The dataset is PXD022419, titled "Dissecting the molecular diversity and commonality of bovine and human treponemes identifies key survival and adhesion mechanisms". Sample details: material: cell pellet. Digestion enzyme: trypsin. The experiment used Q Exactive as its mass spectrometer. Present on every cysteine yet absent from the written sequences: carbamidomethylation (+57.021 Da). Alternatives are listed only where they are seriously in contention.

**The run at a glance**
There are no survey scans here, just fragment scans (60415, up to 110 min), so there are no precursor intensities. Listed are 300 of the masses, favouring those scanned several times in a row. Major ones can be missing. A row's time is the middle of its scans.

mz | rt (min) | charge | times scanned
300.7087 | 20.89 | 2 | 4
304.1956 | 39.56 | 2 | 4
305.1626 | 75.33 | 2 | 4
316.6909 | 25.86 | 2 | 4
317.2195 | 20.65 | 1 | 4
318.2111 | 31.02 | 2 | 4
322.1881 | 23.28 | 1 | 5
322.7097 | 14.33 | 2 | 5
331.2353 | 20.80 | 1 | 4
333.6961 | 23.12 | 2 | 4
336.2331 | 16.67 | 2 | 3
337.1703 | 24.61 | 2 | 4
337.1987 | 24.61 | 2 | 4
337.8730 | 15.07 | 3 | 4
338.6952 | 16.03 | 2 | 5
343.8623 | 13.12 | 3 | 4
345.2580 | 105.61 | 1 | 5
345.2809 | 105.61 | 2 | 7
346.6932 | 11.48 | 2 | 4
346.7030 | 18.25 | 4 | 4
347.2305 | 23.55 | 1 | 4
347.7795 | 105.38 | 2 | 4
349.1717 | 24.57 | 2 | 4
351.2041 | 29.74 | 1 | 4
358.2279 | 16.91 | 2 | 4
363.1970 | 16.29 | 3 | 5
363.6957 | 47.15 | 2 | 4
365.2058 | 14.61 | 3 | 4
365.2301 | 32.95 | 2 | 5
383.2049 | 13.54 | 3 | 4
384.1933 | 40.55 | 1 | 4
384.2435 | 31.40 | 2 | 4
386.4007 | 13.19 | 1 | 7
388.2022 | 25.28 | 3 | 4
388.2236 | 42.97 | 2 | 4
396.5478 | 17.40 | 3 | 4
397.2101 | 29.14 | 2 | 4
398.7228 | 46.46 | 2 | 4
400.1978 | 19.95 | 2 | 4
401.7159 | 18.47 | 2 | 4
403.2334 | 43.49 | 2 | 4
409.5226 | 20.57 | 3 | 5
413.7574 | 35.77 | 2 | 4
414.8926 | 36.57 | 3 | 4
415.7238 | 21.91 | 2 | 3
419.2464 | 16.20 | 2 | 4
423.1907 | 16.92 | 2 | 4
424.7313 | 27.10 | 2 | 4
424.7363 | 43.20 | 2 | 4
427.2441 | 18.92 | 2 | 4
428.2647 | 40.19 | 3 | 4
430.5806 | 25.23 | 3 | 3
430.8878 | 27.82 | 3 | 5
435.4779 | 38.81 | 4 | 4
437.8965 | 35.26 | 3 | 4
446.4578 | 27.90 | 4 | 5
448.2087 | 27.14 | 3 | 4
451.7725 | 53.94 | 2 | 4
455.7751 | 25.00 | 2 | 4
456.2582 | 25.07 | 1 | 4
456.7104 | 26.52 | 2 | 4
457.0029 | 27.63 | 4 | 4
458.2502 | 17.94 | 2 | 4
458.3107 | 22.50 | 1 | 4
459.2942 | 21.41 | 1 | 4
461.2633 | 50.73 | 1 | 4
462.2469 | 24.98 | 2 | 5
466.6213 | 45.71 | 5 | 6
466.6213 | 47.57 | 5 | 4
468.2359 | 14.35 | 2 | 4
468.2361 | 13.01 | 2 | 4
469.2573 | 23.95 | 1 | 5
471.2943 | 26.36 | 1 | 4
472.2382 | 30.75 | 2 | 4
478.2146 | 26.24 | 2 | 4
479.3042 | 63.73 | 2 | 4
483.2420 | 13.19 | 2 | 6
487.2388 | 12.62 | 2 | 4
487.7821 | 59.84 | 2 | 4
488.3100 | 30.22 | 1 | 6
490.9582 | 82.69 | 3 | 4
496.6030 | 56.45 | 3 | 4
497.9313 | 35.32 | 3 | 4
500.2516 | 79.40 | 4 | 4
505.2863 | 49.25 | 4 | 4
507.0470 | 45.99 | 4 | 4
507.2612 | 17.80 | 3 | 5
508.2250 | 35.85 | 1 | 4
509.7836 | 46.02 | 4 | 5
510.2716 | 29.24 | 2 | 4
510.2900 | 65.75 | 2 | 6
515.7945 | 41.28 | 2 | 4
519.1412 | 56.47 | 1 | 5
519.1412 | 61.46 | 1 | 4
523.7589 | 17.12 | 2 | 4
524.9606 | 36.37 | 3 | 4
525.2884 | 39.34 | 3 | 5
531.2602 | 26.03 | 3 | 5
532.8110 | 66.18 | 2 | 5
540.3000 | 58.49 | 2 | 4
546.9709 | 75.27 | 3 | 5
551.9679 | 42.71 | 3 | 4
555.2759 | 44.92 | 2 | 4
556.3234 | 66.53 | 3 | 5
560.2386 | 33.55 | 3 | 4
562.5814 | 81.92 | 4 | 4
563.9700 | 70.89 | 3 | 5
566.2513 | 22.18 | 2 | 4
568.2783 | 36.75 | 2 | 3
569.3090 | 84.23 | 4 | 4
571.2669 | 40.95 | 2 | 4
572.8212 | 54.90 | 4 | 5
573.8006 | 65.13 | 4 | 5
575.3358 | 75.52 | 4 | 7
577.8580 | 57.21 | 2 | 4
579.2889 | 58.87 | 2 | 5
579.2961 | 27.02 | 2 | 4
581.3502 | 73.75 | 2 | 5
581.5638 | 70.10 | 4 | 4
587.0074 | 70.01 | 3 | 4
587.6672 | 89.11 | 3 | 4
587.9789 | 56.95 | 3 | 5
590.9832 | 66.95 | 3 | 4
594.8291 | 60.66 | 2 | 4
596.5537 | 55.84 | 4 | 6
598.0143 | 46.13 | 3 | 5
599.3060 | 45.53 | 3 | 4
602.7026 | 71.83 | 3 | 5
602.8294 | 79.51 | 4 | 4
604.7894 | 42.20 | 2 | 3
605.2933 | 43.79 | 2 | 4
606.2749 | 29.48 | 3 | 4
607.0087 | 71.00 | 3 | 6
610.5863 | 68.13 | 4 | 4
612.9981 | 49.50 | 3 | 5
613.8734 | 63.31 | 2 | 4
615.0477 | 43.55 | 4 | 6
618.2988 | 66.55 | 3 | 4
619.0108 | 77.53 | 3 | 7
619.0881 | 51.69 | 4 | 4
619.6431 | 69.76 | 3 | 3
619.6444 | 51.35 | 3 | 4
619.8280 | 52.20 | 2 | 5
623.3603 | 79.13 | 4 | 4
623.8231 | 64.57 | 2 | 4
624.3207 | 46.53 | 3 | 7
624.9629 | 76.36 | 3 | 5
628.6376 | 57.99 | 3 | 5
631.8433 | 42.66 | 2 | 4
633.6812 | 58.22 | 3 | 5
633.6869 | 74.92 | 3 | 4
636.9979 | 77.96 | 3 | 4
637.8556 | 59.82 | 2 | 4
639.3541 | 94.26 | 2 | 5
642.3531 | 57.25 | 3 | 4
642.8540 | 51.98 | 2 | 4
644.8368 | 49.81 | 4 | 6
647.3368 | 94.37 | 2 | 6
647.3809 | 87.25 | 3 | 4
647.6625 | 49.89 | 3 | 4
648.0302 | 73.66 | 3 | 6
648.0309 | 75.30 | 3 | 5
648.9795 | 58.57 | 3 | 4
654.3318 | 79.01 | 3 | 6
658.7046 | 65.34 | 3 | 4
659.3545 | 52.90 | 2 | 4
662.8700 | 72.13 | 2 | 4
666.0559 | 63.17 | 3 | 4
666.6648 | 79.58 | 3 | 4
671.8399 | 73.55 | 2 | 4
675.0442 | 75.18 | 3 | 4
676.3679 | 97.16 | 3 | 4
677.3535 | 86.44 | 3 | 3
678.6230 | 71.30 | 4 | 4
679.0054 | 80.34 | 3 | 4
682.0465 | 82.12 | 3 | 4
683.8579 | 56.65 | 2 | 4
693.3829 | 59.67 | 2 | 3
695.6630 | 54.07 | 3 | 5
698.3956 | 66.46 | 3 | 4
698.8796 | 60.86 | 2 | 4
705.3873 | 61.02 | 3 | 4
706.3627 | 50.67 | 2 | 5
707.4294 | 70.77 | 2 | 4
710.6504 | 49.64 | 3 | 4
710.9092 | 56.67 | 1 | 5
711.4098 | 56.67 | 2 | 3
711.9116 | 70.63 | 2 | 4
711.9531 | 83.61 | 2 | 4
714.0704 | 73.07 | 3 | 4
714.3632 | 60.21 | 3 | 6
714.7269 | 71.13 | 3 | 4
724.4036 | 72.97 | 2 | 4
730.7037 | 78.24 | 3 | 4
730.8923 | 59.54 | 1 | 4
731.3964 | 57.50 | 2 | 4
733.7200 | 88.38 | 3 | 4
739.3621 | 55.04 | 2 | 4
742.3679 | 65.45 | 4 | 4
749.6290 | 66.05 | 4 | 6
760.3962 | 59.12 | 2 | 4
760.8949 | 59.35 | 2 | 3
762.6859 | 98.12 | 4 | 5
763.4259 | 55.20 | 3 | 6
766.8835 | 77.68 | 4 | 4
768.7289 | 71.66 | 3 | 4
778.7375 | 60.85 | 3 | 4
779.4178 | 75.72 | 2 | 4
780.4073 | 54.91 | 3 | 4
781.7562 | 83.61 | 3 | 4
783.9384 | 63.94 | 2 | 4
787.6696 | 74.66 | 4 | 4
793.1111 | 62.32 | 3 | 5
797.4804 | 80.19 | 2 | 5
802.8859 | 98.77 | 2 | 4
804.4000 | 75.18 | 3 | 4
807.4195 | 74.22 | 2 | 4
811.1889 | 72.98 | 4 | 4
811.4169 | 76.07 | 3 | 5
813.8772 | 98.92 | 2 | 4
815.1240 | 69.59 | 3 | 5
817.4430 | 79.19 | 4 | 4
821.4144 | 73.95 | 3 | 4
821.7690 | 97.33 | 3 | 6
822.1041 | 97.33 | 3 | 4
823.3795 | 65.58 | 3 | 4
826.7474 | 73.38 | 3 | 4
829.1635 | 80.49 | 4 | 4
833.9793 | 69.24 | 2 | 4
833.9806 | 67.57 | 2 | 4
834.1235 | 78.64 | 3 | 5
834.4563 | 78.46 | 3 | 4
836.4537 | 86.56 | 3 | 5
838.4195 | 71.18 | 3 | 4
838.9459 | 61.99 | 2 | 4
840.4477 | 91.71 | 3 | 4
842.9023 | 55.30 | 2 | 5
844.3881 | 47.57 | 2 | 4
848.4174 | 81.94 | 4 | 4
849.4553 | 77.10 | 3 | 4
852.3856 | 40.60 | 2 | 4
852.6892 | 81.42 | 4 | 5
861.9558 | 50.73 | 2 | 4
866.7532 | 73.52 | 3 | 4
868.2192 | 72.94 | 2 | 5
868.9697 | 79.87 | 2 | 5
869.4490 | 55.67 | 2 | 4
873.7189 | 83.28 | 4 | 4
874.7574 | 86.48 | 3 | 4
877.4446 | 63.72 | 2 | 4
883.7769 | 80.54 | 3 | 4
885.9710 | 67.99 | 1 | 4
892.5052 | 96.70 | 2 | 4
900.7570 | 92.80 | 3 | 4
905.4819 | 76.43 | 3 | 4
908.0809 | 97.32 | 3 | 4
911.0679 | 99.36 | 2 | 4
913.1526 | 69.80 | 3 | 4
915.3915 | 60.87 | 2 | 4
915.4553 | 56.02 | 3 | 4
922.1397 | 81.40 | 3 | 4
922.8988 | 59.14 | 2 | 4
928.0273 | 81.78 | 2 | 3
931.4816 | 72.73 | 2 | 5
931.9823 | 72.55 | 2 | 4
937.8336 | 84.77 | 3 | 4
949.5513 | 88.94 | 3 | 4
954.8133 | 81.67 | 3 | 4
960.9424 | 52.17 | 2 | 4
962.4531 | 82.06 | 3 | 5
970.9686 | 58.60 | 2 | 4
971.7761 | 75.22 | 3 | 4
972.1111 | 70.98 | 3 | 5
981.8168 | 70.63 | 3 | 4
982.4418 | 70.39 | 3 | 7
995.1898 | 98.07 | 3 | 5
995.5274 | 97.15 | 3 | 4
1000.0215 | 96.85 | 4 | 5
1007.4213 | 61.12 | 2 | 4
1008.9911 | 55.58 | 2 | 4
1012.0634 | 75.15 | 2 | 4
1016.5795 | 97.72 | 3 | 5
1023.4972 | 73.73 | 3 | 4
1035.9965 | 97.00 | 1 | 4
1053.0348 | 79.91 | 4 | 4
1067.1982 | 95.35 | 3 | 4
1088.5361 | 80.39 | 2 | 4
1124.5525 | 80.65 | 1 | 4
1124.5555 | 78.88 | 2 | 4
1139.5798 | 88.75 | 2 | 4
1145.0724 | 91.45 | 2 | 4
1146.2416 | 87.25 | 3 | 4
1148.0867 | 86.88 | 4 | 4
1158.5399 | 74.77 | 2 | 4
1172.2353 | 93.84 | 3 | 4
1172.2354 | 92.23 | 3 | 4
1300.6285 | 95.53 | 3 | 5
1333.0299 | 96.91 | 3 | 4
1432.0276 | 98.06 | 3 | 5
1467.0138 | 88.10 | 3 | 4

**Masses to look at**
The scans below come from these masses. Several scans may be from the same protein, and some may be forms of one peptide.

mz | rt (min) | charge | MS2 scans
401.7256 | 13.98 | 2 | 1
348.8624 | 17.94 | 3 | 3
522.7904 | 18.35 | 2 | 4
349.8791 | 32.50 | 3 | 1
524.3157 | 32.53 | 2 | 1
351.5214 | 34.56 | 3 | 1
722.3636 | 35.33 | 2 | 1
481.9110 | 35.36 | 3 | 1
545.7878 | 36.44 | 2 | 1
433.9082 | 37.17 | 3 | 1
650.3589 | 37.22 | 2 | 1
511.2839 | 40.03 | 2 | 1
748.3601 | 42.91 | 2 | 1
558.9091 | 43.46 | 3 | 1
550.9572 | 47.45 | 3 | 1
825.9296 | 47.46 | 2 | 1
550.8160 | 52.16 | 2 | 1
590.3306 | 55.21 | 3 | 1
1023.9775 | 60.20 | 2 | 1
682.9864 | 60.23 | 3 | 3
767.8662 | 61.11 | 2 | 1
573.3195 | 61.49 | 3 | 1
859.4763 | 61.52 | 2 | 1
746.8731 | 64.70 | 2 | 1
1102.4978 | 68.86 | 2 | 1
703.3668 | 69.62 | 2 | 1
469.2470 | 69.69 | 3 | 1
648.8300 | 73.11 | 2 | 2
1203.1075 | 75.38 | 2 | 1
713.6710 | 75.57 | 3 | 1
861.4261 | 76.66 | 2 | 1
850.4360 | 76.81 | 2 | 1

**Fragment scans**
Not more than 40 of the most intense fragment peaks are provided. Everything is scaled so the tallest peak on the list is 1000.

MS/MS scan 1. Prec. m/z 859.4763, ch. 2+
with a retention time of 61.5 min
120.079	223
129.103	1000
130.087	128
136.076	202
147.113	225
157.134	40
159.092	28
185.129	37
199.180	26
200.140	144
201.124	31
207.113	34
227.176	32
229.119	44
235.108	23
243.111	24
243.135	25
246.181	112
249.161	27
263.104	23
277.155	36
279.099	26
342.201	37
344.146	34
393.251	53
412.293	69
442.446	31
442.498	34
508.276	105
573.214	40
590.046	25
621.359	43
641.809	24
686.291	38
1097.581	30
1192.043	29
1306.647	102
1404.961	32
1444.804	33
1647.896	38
Call: IAKVDNDDLLIDFVK
P(correct): 0.99
Identified fragments: 120.079 (Imm-F), 129.103 (y1-H2O), 130.087 (y1-NH3), 147.113 (y1), 157.134 (a2), 185.129 (b2), 246.181 (y2), 342.201 (internal DLL), 344.146 (internal DDL), 393.251 (y3), 412.293 (b4), 508.276 (y4), 621.359 (y5), 1097.581 (b10), 1306.647 (y11)

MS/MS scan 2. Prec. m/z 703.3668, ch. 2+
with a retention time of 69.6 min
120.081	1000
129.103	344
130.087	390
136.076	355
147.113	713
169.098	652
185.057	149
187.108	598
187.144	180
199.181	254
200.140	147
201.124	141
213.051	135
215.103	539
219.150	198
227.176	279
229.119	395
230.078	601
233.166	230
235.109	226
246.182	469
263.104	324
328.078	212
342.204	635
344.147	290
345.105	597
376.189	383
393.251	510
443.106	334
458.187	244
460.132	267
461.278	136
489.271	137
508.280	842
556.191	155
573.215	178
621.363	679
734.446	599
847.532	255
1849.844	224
Compared with scan 1, the neutral mass is about 312.22 Da lighter. Shared peaks include that scan's y1, y2, y3, y4 and y5.
Call: VDNDDLLIDFVK
P(correct): 0.99
Identified fragments: 120.081 (Imm-F), 129.103 (y1-H2O), 130.087 (y1-NH3), 147.113 (y1), 187.108 (a2), 199.181 (internal LL-CO), 201.124 (internal DL-CO), 215.103 (b2), 227.176 (internal LL), 229.119 (internal DL), 230.078 (internal DN), 235.109 (internal DF-CO), 246.182 (y2), 263.104 (internal DF), 342.204 (internal DLL), 344.147 (internal DDL), 345.105 (internal DND), 376.189 (internal IDF), 393.251 (y3), 458.187 (internal NDDL), 460.132 (internal DNDD), 489.271 (internal LIDF), 508.280 (y4), 621.363 (y5), 734.446 (y6), 847.532 (y7)

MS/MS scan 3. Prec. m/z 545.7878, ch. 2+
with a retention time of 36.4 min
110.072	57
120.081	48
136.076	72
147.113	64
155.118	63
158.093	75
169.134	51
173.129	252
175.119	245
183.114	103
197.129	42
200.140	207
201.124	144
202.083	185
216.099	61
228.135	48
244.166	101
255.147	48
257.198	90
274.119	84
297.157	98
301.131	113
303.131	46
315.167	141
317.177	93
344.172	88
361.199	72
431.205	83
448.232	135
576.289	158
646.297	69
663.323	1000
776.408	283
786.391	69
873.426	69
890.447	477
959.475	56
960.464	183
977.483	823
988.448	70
Call: ISNISQSWR
P(correct): 0.99
Identified fragments: 158.093 (y1-NH3), 173.129 (a2), 175.119 (y1), 183.114 (b2-H2O), 200.140 (internal NI-CO), 201.124 (b2), 202.083 (internal SN), 216.099 (internal SQ), 228.135 (internal NI), 274.119 (internal SW), 297.157 (b3-H2O), 303.131 (internal SQS), 315.167 (b3), 344.172 (y2-NH3), 361.199 (y2), 431.205 (y3-NH3), 448.232 (y3), 576.289 (y4), 646.297 (y5-NH3), 663.323 (y5), 776.408 (y6), 873.426 (y7-NH3), 890.447 (y7), 959.475 (y8-H2O), 960.464 (y8-NH3), 977.483 (y8)

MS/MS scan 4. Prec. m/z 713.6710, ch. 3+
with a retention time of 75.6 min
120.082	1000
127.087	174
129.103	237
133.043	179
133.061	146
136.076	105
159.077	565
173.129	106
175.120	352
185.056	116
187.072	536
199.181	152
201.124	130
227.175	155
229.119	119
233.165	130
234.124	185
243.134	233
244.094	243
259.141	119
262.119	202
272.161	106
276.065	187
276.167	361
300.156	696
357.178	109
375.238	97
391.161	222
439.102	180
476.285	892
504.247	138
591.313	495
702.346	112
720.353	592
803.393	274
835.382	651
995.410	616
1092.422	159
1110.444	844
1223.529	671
Call: DALLENFILDCDEDTVTR
P(correct): 0.99
Identified fragments: 120.082 (Imm-F), 133.043 (Imm-C(cam)), 159.077 (a2), 173.129 (internal TV-CO), 175.120 (y1), 187.072 (b2), 199.181 (internal LL-CO), 201.124 (internal TV), 227.175 (internal LL), 229.119 (internal LD), 234.124 (internal NF-CO), 243.134 (internal LE), 244.094 (internal EN), 259.141 (y2-NH3), 262.119 (internal NF), 272.161 (a3), 276.065 (internal DC), 276.167 (y2), 300.156 (b3), 357.178 (internal LEN), 375.238 (y3), 391.161 (internal ENF), 476.285 (y4), 504.247 (internal LENF), 591.313 (y5), 702.346 (y6-H2O), 720.353 (y6), 803.393 (b7), 835.382 (y7), 995.410 (y8), 1092.422 (y9-H2O), 1110.444 (y9), 1223.529 (y10)

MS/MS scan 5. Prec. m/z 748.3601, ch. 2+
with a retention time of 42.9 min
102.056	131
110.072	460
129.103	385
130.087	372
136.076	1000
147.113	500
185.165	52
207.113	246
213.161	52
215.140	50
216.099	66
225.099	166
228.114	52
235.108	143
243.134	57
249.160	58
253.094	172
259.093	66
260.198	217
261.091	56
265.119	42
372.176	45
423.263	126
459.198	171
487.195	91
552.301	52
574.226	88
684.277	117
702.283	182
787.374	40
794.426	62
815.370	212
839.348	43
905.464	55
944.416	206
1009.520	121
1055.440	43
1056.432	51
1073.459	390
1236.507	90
Call: YADHSQLEEYLK
P(correct): 0.99
Identified fragments: 102.056 (Imm-E), 110.072 (Imm-H), 129.103 (y1-H2O), 130.087 (y1-NH3), 136.076 (Imm-Y), 147.113 (y1), 207.113 (a2), 215.140 (internal LE-CO), 216.099 (internal SQ), 225.099 (internal HS), 235.108 (b2), 243.134 (internal LE), 253.094 (internal DH), 259.093 (internal EE), 260.198 (y2), 372.176 (internal LEE), 423.263 (y3), 459.198 (a4), 487.195 (b4), 552.301 (y4), 574.226 (b5), 684.277 (b6-H2O), 702.283 (b6), 787.374 (a7), 794.426 (y6), 815.370 (b7), 905.464 (y7-NH3), 944.416 (b8), 1009.520 (y8), 1055.440 (b9-H2O), 1056.432 (b9-NH3), 1073.459 (b9), 1236.507 (b10)

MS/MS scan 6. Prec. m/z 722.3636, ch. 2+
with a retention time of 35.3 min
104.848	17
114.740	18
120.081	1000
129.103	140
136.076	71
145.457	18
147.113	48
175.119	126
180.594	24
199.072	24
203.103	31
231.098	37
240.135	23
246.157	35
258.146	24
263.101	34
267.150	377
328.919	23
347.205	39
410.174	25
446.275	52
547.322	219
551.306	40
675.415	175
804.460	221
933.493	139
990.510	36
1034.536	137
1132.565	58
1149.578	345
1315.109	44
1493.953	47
Call: FFDTEEKTVTAR
P(correct): 0.99
Identified fragments: 120.081 (Imm-F), 175.119 (y1), 203.103 (internal TE-CO), 231.098 (internal TE), 240.135 (internal EK-H2O), 246.157 (y2), 258.146 (internal EK), 263.101 (internal FD), 267.150 (a2), 347.205 (y3), 410.174 (b3), 446.275 (y4), 547.322 (y5), 675.415 (y6), 804.460 (y7), 933.493 (y8), 1132.565 (y10-NH3), 1149.578 (y10)

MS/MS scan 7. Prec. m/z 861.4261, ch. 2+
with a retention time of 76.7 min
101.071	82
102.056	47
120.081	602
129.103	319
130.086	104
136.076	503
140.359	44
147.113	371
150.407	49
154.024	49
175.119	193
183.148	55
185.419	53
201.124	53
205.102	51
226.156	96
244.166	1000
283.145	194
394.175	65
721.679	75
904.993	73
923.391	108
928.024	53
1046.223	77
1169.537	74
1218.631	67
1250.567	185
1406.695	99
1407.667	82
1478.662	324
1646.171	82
Call: FYTFINDIVDLDPK, carrying a sodium ion in place of a proton (+21.982 Da) at an undetermined site
P(correct): 0.40
Identified fragments: 120.081 (Imm-F), 129.103 (y1-H2O), 130.086 (y1-NH3), 136.076 (Imm-Y), 147.113 (y1), 226.156 (y2-H2O), 244.166 (y2), 283.145 (a2), 394.175 (b3-H2O), 923.391 (b7), 1250.567 (b10), 1478.662 (b12)

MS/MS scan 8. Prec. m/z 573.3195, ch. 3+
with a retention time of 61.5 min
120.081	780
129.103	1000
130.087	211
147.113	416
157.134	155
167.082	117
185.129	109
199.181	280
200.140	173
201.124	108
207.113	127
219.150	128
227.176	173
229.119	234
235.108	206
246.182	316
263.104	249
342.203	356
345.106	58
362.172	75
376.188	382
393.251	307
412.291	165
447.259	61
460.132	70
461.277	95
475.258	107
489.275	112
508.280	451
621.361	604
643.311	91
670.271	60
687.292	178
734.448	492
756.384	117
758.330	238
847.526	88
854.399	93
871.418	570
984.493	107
The same neutral mass as scan 1, at another charge and at about the same time. Shared peaks include that scan's b2, b4, y1, y2, y3, y4 and y5.
Call: IAKVDNDDLLIDFVK
P(correct): 0.99
Identified fragments: 120.081 (Imm-F), 129.103 (y1-H2O), 130.087 (y1-NH3), 147.113 (y1), 157.134 (a2), 185.129 (b2), 199.181 (internal LL-CO), 200.140 (internal AK), 201.124 (internal DL-CO), 227.176 (internal LL), 229.119 (internal DL), 235.108 (internal DF-CO), 246.182 (y2), 263.104 (internal DF), 342.203 (internal DLL), 345.106 (internal DND), 362.172 (internal DFV), 376.188 (internal IDF), 393.251 (y3), 412.291 (b4), 460.132 (internal DNDD), 475.258 (internal IDFV), 489.275 (internal LIDF), 508.280 (y4), 621.361 (y5), 734.448 (y6), 756.384 (b7), 847.526 (y7), 854.399 (b8-NH3), 871.418 (b8), 984.493 (b9)

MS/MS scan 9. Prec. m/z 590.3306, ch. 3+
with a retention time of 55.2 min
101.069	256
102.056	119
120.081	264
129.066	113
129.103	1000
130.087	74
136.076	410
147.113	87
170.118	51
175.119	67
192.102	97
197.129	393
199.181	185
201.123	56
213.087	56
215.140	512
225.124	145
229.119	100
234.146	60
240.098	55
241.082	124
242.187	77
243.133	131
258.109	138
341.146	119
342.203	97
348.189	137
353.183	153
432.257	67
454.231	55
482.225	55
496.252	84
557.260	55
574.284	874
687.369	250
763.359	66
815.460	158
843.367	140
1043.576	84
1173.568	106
Call: ELQEIIDIKIPENSK
P(correct): 0.99
Identified fragments: 102.056 (a1), 129.103 (y1-H2O), 130.087 (y1-NH3), 147.113 (y1), 201.123 (internal ID-CO), 215.140 (a2), 225.124 (b2-H2O), 229.119 (internal ID), 234.146 (y2), 240.098 (internal QE-H2O), 242.187 (internal IK), 243.133 (b2), 258.109 (internal QE), 341.146 (internal PEN), 342.203 (internal IID), 348.189 (y3), 353.183 (b3-H2O), 454.231 (internal IPEN), 482.225 (b4-H2O), 557.260 (y5-NH3), 574.284 (y5), 687.369 (y6), 815.460 (y7), 1043.576 (y9)

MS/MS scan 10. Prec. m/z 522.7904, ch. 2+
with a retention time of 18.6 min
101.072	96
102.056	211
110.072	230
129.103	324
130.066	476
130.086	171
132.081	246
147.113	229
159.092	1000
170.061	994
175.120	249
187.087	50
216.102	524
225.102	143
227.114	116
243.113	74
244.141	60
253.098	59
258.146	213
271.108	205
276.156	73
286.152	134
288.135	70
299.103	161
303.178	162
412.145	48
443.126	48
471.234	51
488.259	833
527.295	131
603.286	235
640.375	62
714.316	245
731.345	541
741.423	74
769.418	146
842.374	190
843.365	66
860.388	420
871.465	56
Call: SRPVSIEEK
P(correct): 0.90
Identified fragments: 102.056 (Imm-E), 129.103 (y1-H2O), 130.086 (y1-NH3), 147.113 (y1), 227.114 (b2-NH3), 244.141 (b2), 258.146 (y2-H2O), 276.156 (y2), 527.295 (b5), 640.375 (b6), 741.423 (a7), 769.418 (b7)
Likely also present: WEQDGQQR, 2+, precursor 523.74. Ions: 175.120 (y1), 303.178 (y2), 488.259 (y4), 603.286 (y5), 731.345 (y6), 860.388 (y7)

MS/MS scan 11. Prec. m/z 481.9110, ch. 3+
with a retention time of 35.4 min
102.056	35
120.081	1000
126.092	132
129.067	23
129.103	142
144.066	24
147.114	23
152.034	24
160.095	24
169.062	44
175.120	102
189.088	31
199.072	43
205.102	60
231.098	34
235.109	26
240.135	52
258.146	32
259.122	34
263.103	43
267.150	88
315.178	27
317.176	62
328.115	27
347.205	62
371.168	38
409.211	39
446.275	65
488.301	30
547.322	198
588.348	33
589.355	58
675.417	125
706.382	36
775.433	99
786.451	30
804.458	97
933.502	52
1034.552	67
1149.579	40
Same neutral mass as scan 6, at another charge and at about the same time. The peaks in common include scan 6's y1, y3, y4, y5, y6, y7, y8 and y10.
Call: FFDTEEKTVTAR
P(correct): 0.99
Identified fragments: 102.056 (Imm-E), 120.081 (Imm-F), 175.120 (y1), 231.098 (internal TE), 235.109 (internal FD-CO), 240.135 (internal EK-H2O), 258.146 (internal EK), 263.103 (internal FD), 267.150 (a2), 347.205 (y3), 446.275 (y4), 547.322 (y5), 675.417 (y6), 786.451 (y7-H2O), 804.458 (y7), 933.502 (y8), 1034.552 (y9), 1149.579 (y10)

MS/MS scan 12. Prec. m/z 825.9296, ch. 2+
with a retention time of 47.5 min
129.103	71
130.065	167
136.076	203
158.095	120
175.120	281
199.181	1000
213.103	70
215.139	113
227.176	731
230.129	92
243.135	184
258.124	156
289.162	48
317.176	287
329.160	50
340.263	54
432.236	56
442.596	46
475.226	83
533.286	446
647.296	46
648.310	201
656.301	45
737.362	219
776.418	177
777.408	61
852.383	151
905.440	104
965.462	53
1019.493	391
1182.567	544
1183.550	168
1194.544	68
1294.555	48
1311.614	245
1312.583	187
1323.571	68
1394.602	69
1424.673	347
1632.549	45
Call: LILEYNEKDTWAR
P(correct): 0.99
Identified fragments: 136.076 (Imm-Y), 158.095 (y1-NH3), 175.120 (y1), 199.181 (a2), 215.139 (internal LE-CO), 227.176 (b2), 243.135 (internal LE), 340.263 (b3), 432.236 (y3), 533.286 (y4), 647.296 (y10-H2O^2), 648.310 (y5), 656.301 (y10^2), 776.418 (y6), 905.440 (y7), 1019.493 (y8), 1182.567 (y9), 1294.555 (y10-NH3), 1311.614 (y10), 1424.673 (y11)
Likely also present: WAAENDIDYVGENR, 2+, precursor 826.37. Ions: 258.124 (b2), 289.162 (y2), 329.160 (b3), 475.226 (y4), 737.362 (y6), 852.383 (y7), 1194.544 (y10)

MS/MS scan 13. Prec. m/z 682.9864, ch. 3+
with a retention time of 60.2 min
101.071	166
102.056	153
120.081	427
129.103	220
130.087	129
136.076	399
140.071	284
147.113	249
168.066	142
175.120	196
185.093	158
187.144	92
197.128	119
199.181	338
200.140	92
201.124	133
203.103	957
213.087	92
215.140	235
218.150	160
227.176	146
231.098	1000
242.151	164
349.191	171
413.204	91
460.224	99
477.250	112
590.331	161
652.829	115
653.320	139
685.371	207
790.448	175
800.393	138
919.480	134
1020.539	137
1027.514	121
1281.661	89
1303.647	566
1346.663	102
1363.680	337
Call: ESTDFAANPSNIDFYTVR
P(correct): 0.60
Identified fragments: 102.056 (a1), 120.081 (Imm-F), 136.076 (Imm-Y), 175.120 (y1), 685.371 (y5), 800.393 (y6), 1027.514 (y8)
Likely also present: TELTESLLQMAK, 2+, precursor 682.37. Ions: 147.113 (y1), 218.150 (y2), 231.098 (b2), 349.191 (y3), 477.250 (y4), 590.331 (y5), 790.448 (y7), 1020.539 (y9)

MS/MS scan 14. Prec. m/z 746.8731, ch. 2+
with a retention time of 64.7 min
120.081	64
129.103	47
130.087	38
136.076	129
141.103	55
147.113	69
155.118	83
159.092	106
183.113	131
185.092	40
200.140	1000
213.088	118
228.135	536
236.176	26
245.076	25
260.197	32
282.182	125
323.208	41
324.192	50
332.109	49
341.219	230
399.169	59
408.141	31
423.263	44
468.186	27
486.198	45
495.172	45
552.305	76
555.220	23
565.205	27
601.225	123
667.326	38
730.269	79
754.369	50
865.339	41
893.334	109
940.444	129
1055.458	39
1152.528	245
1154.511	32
Call: NLIPDWSDEYIK
P(correct): 0.99
Identified fragments: 129.103 (y1-H2O), 130.087 (y1-NH3), 136.076 (Imm-Y), 147.113 (y1), 159.092 (Imm-W), 185.092 (internal PD-CO), 200.140 (a2), 213.088 (internal PD), 228.135 (b2), 245.076 (internal DE), 260.197 (y2), 323.208 (b3-H2O), 324.192 (b3-NH3), 332.109 (internal SDE), 341.219 (b3), 399.169 (internal PDW), 408.141 (internal DEY), 423.263 (y3), 486.198 (internal PDWS), 495.172 (internal SDEY), 552.305 (y4), 601.225 (internal PDWSD), 667.326 (y5), 730.269 (internal PDWSDE), 754.369 (y6), 940.444 (y7), 1055.458 (y8), 1152.528 (y9)

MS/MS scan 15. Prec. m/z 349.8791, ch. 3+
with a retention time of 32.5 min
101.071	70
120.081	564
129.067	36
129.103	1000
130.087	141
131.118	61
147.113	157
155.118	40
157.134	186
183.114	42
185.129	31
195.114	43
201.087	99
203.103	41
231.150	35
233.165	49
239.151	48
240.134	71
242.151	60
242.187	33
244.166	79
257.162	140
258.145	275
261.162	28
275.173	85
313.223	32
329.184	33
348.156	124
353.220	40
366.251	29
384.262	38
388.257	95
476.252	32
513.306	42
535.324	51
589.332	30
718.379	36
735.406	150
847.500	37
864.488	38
Call: ALKAEFLQK
P(correct): 0.99
Identified fragments: 101.071 (Imm-Q), 120.081 (Imm-F), 129.103 (y1-H2O), 130.087 (y1-NH3), 147.113 (y1), 157.134 (a2), 185.129 (b2), 201.087 (internal AE), 233.165 (internal FL-CO), 242.151 (internal LQ), 242.187 (internal LK), 257.162 (y2-H2O), 258.145 (y2-NH3), 261.162 (internal FL), 275.173 (y2), 313.223 (b3), 329.184 (internal KAE), 348.156 (internal AEF), 366.251 (b4-H2O), 384.262 (b4), 388.257 (y3), 476.252 (internal KAEF), 513.306 (b5), 535.324 (y4), 718.379 (y6-NH3), 735.406 (y6)

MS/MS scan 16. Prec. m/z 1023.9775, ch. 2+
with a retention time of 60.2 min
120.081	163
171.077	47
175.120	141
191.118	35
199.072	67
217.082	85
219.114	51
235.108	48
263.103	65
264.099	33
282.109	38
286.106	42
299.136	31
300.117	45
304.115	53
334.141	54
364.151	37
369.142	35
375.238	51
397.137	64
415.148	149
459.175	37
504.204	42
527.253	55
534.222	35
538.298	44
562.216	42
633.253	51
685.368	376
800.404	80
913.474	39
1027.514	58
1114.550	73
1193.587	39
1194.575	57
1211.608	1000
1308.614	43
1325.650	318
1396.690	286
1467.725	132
Call: ESTDFAANPSNIDFYTVR
P(correct): 0.99
Identified fragments: 120.081 (Imm-F), 175.120 (y1), 191.118 (internal FA-CO), 199.072 (b2-H2O), 217.082 (b2), 219.114 (internal FA), 235.108 (internal DF-CO), 263.103 (internal DF), 286.106 (internal STD-H2O), 299.136 (internal NPS), 300.117 (b3-H2O), 304.115 (internal STD), 334.141 (internal DFA), 364.151 (internal TDF), 375.238 (y3), 415.148 (b4-H2O), 538.298 (y4), 562.216 (b5-H2O), 633.253 (b6-H2O), 685.368 (y5), 800.404 (y6), 913.474 (y7), 1027.514 (y8), 1114.550 (y9), 1193.587 (y10-H2O), 1194.575 (y10-NH3), 1211.608 (y10), 1308.614 (y11-NH3), 1325.650 (y11), 1396.690 (y12), 1467.725 (y13)

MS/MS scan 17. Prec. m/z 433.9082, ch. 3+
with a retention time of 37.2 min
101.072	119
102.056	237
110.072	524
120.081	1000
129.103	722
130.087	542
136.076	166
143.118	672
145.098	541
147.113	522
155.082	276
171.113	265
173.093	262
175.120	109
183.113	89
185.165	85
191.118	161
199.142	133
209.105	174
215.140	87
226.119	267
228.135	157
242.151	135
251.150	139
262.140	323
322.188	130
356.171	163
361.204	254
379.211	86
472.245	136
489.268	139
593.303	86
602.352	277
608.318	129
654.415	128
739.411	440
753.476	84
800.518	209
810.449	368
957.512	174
Call: VATAFAHLQVDK
P(correct): 0.99
Identified fragments: 101.072 (Imm-Q), 110.072 (Imm-H), 120.081 (Imm-F), 129.103 (y1-H2O), 130.087 (y1-NH3), 143.118 (a2), 145.098 (internal AT-CO), 147.113 (y1), 155.082 (internal AT-H2O), 171.113 (b2), 173.093 (internal AT), 209.105 (internal AH), 228.135 (internal QV), 242.151 (internal LQ), 251.150 (internal HL), 262.140 (y2), 322.188 (internal AHL), 356.171 (internal FAH), 379.211 (internal HLQ), 472.245 (y4-NH3), 489.268 (y4), 602.352 (y5), 739.411 (y6), 810.449 (y7), 957.512 (y8)

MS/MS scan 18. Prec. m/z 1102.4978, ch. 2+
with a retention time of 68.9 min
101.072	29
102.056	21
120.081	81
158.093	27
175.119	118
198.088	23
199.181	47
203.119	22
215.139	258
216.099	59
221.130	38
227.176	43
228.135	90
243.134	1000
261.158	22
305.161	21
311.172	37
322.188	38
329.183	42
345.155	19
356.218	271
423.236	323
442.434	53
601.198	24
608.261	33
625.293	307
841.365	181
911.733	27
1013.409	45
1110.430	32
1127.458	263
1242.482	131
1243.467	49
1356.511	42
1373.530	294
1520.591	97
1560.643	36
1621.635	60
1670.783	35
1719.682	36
Call: IEILNTFMDNGDTDSDTFR
P(correct): 0.99
Identified fragments: 102.056 (Imm-E), 120.081 (Imm-F), 158.093 (y1-NH3), 175.119 (y1), 198.088 (internal NT-H2O), 199.181 (internal IL-CO), 215.139 (a2), 216.099 (internal NT), 227.176 (internal IL), 228.135 (internal LN), 243.134 (b2), 305.161 (y2-NH3), 311.172 (internal LNT-H2O), 322.188 (y2), 329.183 (internal LNT), 356.218 (b3), 423.236 (y3), 608.261 (y5-NH3), 625.293 (y5), 841.365 (y7), 1013.409 (y9), 1110.430 (y10-NH3), 1127.458 (y10), 1242.482 (y11), 1356.511 (y12-NH3), 1373.530 (y12), 1520.591 (y13), 1621.635 (y14)

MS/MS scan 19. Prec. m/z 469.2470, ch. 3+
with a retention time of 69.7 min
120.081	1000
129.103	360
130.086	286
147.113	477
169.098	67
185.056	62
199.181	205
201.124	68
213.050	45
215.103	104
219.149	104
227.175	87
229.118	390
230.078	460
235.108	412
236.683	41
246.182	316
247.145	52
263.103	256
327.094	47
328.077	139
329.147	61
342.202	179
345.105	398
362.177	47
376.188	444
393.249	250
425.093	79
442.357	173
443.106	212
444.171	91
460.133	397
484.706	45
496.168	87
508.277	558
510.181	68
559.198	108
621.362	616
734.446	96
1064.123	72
The same neutral mass as scan 2, at another charge and at about the same time. Shared peaks include that scan's b2, y1, y2, y3, y4, y5 and y6.
Call: VDNDDLLIDFVK
P(correct): 0.99
Identified fragments: 120.081 (Imm-F), 129.103 (y1-H2O), 130.086 (y1-NH3), 147.113 (y1), 199.181 (internal LL-CO), 201.124 (internal DL-CO), 215.103 (b2), 219.149 (internal FV-CO), 227.175 (internal LL), 229.118 (internal DL), 230.078 (internal DN), 235.108 (internal DF-CO), 246.182 (y2), 247.145 (internal FV), 263.103 (internal DF), 329.147 (b3), 342.202 (internal DLL), 345.105 (internal DND), 376.188 (internal IDF), 393.249 (y3), 444.171 (b4), 460.133 (internal DNDD), 508.277 (y4), 559.198 (b5), 621.362 (y5), 734.446 (y6)

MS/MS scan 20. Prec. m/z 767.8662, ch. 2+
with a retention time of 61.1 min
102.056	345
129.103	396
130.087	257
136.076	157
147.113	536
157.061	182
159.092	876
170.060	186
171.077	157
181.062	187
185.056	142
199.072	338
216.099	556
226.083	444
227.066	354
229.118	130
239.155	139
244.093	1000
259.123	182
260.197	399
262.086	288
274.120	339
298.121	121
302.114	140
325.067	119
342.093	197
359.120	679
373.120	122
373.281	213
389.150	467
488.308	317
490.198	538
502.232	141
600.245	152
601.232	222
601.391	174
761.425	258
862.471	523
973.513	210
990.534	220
Call: NEDWQTCIDILK
P(correct): 0.99
Identified fragments: 102.056 (Imm-E), 129.103 (y1-H2O), 130.087 (y1-NH3), 147.113 (y1), 159.092 (Imm-W), 216.099 (a2), 226.083 (b2-H2O), 227.066 (b2-NH3), 229.118 (internal ID), 244.093 (b2), 260.197 (y2), 262.086 (internal TC), 274.120 (internal CI), 302.114 (internal DW), 342.093 (b3-NH3), 359.120 (b3), 373.281 (y3), 389.150 (internal CID), 488.308 (y4), 490.198 (internal TCID), 502.232 (internal CIDI), 601.391 (y5), 761.425 (y6), 862.471 (y7), 990.534 (y8)

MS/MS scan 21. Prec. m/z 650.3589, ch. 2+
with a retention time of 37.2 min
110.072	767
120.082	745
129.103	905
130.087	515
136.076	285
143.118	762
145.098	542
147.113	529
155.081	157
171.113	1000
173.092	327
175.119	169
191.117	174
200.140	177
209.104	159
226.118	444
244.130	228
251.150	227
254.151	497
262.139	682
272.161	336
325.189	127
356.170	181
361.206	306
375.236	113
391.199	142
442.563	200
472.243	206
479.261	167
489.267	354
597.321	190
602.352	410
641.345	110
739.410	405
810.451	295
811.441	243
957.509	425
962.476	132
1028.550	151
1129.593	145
Same neutral mass as scan 17, at another charge and at about the same time. Recurring here: that scan's b2, y1, y2, y4, y5, y6, y7 and y8.
Call: VATAFAHLQVDK
P(correct): 0.99
Identified fragments: 110.072 (Imm-H), 120.082 (Imm-F), 129.103 (y1-H2O), 130.087 (y1-NH3), 143.118 (a2), 145.098 (internal AT-CO), 147.113 (y1), 155.081 (internal AT-H2O), 171.113 (b2), 173.092 (internal AT), 209.104 (internal AH), 244.130 (y2-H2O), 251.150 (internal HL), 254.151 (b3-H2O), 262.139 (y2), 272.161 (b3), 325.189 (b4-H2O), 356.170 (internal FAH), 361.206 (y3), 391.199 (internal ATAF), 472.243 (y4-NH3), 479.261 (y8^2), 489.267 (y4), 602.352 (y5), 641.345 (precursor-H2O^2), 739.410 (y6), 810.451 (y7), 811.441 (b8), 957.509 (y8), 1028.550 (y9), 1129.593 (y10)

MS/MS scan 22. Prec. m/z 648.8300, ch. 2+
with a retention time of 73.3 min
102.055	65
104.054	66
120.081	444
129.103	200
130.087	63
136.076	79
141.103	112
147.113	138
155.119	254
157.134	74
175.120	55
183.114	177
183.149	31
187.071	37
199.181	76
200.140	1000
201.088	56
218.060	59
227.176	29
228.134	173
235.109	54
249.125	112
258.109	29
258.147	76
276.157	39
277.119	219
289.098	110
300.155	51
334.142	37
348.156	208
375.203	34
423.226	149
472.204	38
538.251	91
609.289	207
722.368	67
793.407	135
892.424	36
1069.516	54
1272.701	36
Call: NIFEAIADFEK
P(correct): 0.99
Identified fragments: 102.055 (Imm-E), 120.081 (Imm-F), 129.103 (y1-H2O), 130.087 (y1-NH3), 147.113 (y1), 187.071 (internal AD), 200.140 (a2), 201.088 (internal EA), 228.134 (b2), 249.125 (internal FE-CO), 258.147 (y2-H2O), 276.157 (y2), 277.119 (internal FE), 300.155 (internal IAD), 334.142 (internal ADF), 348.156 (internal FEA), 375.203 (b3), 423.226 (y3), 538.251 (y4), 609.289 (y5), 722.368 (y6), 793.407 (y7), 1069.516 (y9)

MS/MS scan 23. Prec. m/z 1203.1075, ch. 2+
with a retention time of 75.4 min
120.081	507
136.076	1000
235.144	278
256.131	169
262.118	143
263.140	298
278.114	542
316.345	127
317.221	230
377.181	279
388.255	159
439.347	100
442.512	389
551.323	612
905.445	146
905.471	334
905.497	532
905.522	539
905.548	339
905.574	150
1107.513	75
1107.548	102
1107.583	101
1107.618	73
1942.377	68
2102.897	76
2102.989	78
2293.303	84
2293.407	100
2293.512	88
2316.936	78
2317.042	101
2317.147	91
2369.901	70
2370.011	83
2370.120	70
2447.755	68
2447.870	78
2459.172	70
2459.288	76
Call: VYNFAGLYEQISDPSAVYAGIK
P(correct): 0.90
Identified fragments: 120.081 (Imm-F), 136.076 (Imm-Y), 235.144 (a2), 256.131 (internal PSA), 262.118 (internal NF), 263.140 (b2), 278.114 (internal YN), 317.221 (y3), 377.181 (b3), 388.255 (y4), 551.323 (y5), 905.497 (y9), 1107.583 (y11)

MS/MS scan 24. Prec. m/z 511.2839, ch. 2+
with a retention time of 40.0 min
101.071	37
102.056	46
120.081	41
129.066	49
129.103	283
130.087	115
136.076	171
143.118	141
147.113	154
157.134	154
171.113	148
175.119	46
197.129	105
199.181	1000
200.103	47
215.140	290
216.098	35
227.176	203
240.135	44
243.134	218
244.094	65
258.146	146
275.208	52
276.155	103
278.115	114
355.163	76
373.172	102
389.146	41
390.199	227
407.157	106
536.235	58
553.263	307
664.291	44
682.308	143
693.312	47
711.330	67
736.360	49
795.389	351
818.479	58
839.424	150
Against scan 12, this peptide measures about 629.29 Da lighter. The peaks in common include scan 12's b2. Shifted by that mass: scan 12's y7 to 276.155 (y2 here), y8 to 390.199 (y3 here), y9 to 553.263 (y4 here), y10 to 682.308 (y5 here), y11 to 795.389 (y6 here).
Call: LILEYNEK
P(correct): 0.99
Identified fragments: 102.056 (Imm-E), 129.103 (y1-H2O), 130.087 (y1-NH3), 136.076 (Imm-Y), 147.113 (y1), 199.181 (a2), 215.140 (internal LE-CO), 216.098 (internal NE-CO), 227.176 (b2), 243.134 (internal LE), 244.094 (internal NE), 258.146 (y2-H2O), 276.155 (y2), 278.115 (internal YN), 373.172 (y3-NH3), 389.146 (internal EYN-H2O), 390.199 (y3), 407.157 (internal EYN), 536.235 (y4-NH3), 553.263 (y4), 664.291 (y5-H2O), 682.308 (y5), 795.389 (y6)

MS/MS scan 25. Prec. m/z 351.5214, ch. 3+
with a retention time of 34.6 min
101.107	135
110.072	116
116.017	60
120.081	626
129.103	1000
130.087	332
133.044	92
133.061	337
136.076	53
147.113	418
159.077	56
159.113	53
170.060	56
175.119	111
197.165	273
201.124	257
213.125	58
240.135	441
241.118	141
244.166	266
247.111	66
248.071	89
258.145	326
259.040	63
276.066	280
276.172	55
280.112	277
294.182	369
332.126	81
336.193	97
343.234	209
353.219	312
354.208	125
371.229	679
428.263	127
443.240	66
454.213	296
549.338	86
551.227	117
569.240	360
Call: KEIIDCFK
P(correct): 0.99
Identified fragments: 101.107 (a1), 120.081 (Imm-F), 129.103 (y1-H2O), 130.087 (y1-NH3), 133.044 (Imm-C(cam)), 147.113 (y1), 240.135 (b2-H2O), 241.118 (b2-NH3), 248.071 (internal DC-CO), 258.145 (b2), 276.066 (internal DC), 276.172 (y2-H2O), 294.182 (y2), 343.234 (a3), 353.219 (b3-H2O), 371.229 (b3), 454.213 (y3), 551.227 (y4-H2O), 569.240 (y4)

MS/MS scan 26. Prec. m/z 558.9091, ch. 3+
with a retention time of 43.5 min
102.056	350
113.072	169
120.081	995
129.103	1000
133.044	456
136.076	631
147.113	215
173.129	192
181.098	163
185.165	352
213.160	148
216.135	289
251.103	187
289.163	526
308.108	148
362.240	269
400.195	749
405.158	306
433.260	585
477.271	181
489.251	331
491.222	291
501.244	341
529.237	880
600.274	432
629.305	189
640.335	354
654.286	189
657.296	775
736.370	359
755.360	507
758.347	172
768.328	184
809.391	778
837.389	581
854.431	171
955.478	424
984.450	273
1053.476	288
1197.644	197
Call: LVEECFENYSDNR
P(correct): 0.90
Identified fragments: 102.056 (Imm-E), 120.081 (Imm-F), 133.044 (Imm-C(cam)), 136.076 (Imm-Y), 185.165 (a2), 213.160 (b2), 289.163 (y2), 491.222 (y4), 654.286 (y5), 768.328 (y6)
Likely also present: RQDEAGTPFCITVDYDSKK, 4+, precursor 558.27. Ions: 147.113 (y1), 362.240 (y3), 400.195 (b3), 477.271 (y4), 529.237 (b4), 600.274 (b5), 640.335 (y5), 657.296 (b6), 755.360 (y6), 758.347 (b7), 854.431 (y7), 955.478 (y8)

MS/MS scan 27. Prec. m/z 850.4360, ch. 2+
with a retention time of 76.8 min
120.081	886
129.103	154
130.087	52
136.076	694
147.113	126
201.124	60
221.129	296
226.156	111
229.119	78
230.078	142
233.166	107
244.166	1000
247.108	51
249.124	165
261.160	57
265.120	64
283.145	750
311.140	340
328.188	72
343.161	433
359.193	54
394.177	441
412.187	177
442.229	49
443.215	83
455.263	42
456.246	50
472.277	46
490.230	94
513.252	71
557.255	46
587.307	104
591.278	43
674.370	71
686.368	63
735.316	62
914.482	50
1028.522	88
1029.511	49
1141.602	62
Call: FYTFINDIVDLDPK
P(correct): 0.99
Identified fragments: 120.081 (Imm-F), 129.103 (y1-H2O), 130.087 (y1-NH3), 136.076 (Imm-Y), 147.113 (y1), 201.124 (internal DI-CO), 221.129 (internal TF-CO), 226.156 (y2-H2O), 229.119 (internal DI), 230.078 (internal ND), 233.166 (internal FI-CO), 244.166 (y2), 247.108 (internal YT-H2O), 249.124 (internal TF), 261.160 (internal FI), 265.120 (internal YT), 283.145 (a2), 311.140 (b2), 328.188 (internal DIV), 343.161 (internal IND), 359.193 (y3), 394.177 (b3-H2O), 412.187 (b3), 442.229 (internal NDIV), 443.215 (internal DIVD), 456.246 (internal INDI), 472.277 (y4), 490.230 (internal FIND), 587.307 (y5), 686.368 (y6), 914.482 (y8), 1028.522 (y9), 1141.602 (y10)

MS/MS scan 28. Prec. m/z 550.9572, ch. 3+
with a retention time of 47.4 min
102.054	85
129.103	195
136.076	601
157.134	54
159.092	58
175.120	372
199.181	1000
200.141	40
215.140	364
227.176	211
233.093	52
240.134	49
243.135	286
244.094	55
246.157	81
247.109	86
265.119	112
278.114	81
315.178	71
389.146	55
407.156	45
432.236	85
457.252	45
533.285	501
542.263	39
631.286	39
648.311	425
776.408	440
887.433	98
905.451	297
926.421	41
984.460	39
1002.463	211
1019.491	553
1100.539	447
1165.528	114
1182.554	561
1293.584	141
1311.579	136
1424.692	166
The same neutral mass as scan 12, in a different charge state and at about the same time. Recurring here: scan 12's y3, y4, y5, y6, y7, y8, y9 and y11.
Call: LILEYNEKDTWAR
P(correct): 0.99
Identified fragments: 102.054 (Imm-E), 136.076 (Imm-Y), 159.092 (Imm-W), 175.120 (y1), 199.181 (a2), 215.140 (internal LE-CO), 227.176 (b2), 243.135 (internal LE), 244.094 (internal NE), 246.157 (y2), 278.114 (internal YN), 389.146 (internal EYN-H2O), 407.156 (internal EYN), 432.236 (y3), 533.285 (y4), 631.286 (y5-NH3), 648.311 (y5), 776.408 (y6), 887.433 (y7-H2O), 905.451 (y7), 1002.463 (y8-NH3), 1019.491 (y8), 1165.528 (y9-NH3), 1182.554 (y9), 1293.584 (y10-H2O), 1424.692 (y11)

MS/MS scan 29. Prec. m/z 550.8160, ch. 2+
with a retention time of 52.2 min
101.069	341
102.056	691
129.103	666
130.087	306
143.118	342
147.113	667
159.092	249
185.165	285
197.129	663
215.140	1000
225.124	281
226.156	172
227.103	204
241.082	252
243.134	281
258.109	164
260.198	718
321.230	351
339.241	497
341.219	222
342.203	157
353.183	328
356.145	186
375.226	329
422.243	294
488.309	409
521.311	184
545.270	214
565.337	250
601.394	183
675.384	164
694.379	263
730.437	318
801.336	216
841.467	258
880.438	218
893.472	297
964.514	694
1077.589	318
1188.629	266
Against scan 9, the neutral mass is about 668.35 Da lighter. Recurring here: scan 9's b2 and y1. Moved by the same mass: scan 9's y9 to 375.226 (y3 here).
Call: ELQEIIDIK
P(correct): 0.99
Identified fragments: 102.056 (a1), 129.103 (y1-H2O), 130.087 (y1-NH3), 147.113 (y1), 215.140 (a2), 225.124 (b2-H2O), 243.134 (b2), 258.109 (internal QE), 260.198 (y2), 342.203 (internal IID), 353.183 (b3-H2O), 375.226 (y3), 488.309 (y4), 601.394 (y5), 730.437 (y6), 841.467 (y7-NH3)
Likely also present: KPIPEEEGLELADEKVFGAK, 4+, precursor 550.55. Ions: 226.156 (b2), 339.241 (b3), 422.243 (y4), 521.311 (y5), 565.337 (b5), 694.379 (b6), 880.438 (b8), 893.472 (y8), 964.514 (y9)

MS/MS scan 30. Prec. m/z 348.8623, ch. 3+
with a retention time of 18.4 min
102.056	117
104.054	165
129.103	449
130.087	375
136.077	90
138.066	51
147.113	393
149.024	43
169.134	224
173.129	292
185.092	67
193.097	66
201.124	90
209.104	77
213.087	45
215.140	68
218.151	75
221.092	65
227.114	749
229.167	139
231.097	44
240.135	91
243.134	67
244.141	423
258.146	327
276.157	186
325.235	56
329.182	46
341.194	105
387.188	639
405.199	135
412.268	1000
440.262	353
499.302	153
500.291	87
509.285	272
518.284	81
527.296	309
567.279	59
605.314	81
Same neutral mass as scan 10, in a different charge state and at about the same time. Recurring here: scan 10's b2, b5, y1 and y2.
Call: SRPVSIEEK
P(correct): 0.99
Identified fragments: 102.056 (Imm-E), 129.103 (y1-H2O), 130.087 (y1-NH3), 147.113 (y1), 173.129 (internal SI-CO), 201.124 (internal SI), 215.140 (internal IE-CO), 227.114 (b2-NH3), 243.134 (internal IE), 244.141 (b2), 258.146 (y2-H2O), 276.157 (y2), 341.194 (b3), 387.188 (y3-H2O), 405.199 (y3), 412.268 (a4), 440.262 (b4), 499.302 (a5), 509.285 (b5-H2O), 518.284 (y4), 527.296 (b5), 605.314 (y5)

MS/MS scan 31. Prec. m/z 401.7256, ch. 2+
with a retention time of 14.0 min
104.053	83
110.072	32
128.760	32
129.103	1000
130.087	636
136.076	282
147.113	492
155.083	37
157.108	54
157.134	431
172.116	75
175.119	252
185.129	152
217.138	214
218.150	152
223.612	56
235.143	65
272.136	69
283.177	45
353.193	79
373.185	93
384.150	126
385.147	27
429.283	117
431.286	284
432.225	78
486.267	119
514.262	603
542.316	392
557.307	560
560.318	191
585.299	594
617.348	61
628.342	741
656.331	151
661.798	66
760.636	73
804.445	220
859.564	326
Call: RDELAAK
P(correct): 0.70
Identified fragments: 129.103 (y1-H2O), 130.087 (y1-NH3), 147.113 (y1), 157.134 (internal LA-CO), 185.129 (internal LA), 218.150 (y2), 272.136 (b2), 373.185 (a3), 384.150 (b3-NH3), 486.267 (a4), 514.262 (b4), 557.307 (a5), 585.299 (b5), 628.342 (a6), 656.331 (b6)

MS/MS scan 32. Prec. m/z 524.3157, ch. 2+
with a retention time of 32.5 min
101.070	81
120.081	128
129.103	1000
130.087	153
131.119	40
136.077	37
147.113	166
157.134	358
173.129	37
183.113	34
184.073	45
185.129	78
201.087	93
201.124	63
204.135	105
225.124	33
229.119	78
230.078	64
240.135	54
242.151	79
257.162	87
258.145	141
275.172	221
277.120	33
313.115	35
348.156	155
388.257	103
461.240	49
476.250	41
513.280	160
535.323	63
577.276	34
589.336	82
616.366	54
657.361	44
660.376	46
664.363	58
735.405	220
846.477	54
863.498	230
Same neutral mass as scan 15, in a different charge state and at about the same time. Recurring here: scan 15's b2, y1, y2, y3, y4 and y6.
Call: ALKAEFLQK
P(correct): 0.99
Identified fragments: 101.070 (Imm-Q), 120.081 (Imm-F), 129.103 (y1-H2O), 130.087 (y1-NH3), 147.113 (y1), 157.134 (a2), 185.129 (b2), 201.087 (internal AE), 242.151 (internal LQ), 257.162 (y2-H2O), 258.145 (y2-NH3), 275.172 (y2), 277.120 (internal EF), 348.156 (internal AEF), 388.257 (y3), 461.240 (internal AEFL), 476.250 (internal KAEF), 535.323 (y4), 660.376 (b6), 664.363 (y5), 735.405 (y6), 846.477 (y7-NH3), 863.498 (y7)

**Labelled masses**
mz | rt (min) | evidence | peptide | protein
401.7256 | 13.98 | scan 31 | RDELAAK (uncertain) | greA, if the peptide is right
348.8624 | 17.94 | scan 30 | SRPVSIEEK | greA
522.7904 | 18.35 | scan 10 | SRPVSIEEK | greA
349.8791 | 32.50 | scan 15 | ALKAEFLQK | greA
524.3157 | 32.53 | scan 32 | ALKAEFLQK | greA
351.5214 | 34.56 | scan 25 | KEIIDCFK | greA
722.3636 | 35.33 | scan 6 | FFDTEEKTVTAR | greA
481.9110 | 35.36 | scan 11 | FFDTEEKTVTAR | greA
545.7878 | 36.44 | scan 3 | ISNISQSWR | greA
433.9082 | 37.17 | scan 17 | VATAFAHLQVDK | greA
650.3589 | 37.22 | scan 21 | VATAFAHLQVDK | greA
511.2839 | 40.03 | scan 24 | LILEYNEK | greA
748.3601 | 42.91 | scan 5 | YADHSQLEEYLK | greA
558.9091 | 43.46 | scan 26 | LVEECFENYSDNR | greA
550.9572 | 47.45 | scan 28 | LILEYNEKDTWAR | greA
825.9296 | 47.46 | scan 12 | LILEYNEKDTWAR | greA
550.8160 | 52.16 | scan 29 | ELQEIIDIK | greA
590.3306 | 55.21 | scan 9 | ELQEIIDIKIPENSK | greA
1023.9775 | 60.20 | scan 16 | ESTDFAANPSNIDFYTVR | greA
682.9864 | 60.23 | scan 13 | ESTDFAANPSNIDFYTVR (uncertain) | greA, if the peptide is right
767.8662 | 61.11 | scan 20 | NEDWQTCIDILK | greA
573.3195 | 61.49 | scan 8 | IAKVDNDDLLIDFVK | greA
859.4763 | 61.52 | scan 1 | IAKVDNDDLLIDFVK | greA
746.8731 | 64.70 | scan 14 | NLIPDWSDEYIK | greA
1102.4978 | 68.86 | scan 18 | IEILNTFMDNGDTDSDTFR | greA
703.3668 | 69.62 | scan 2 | VDNDDLLIDFVK | greA
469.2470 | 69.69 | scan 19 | VDNDDLLIDFVK | greA
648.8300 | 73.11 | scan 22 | NIFEAIADFEK | greA
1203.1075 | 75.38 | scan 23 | VYNFAGLYEQISDPSAVYAGIK | greA
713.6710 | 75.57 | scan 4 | DALLENFILDCDEDTVTR | greA
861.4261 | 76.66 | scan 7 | FYTFINDIVDLDPK with a sodium ion in place of a proton (+21.982 Da) (unlocalised) (only a guess) | greA, if the peptide is right
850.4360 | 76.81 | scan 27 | FYTFINDIVDLDPK | greA

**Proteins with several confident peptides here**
- Scans 1, 2, 3, 4, 5, 6, 8, 9, 10, 11, 12, 14, 15, 16, 17, 18, 19, 20, 21, 22, 23, 24, 25, 26, 27, 28, 29, 30 and 32: 22 peptides of Transcription elongation factor GreA (greA, A0A0B7GV08, Treponema phagedenis). These scans cover residues 236-268, 271-302, 322-336, 426-452, 467-485, 515-548, 551-559, 562-573, 599-611, 676-707, 725-736 and 751-765 of its 893 residues. Scans 7, 13 and 31 may belong here too.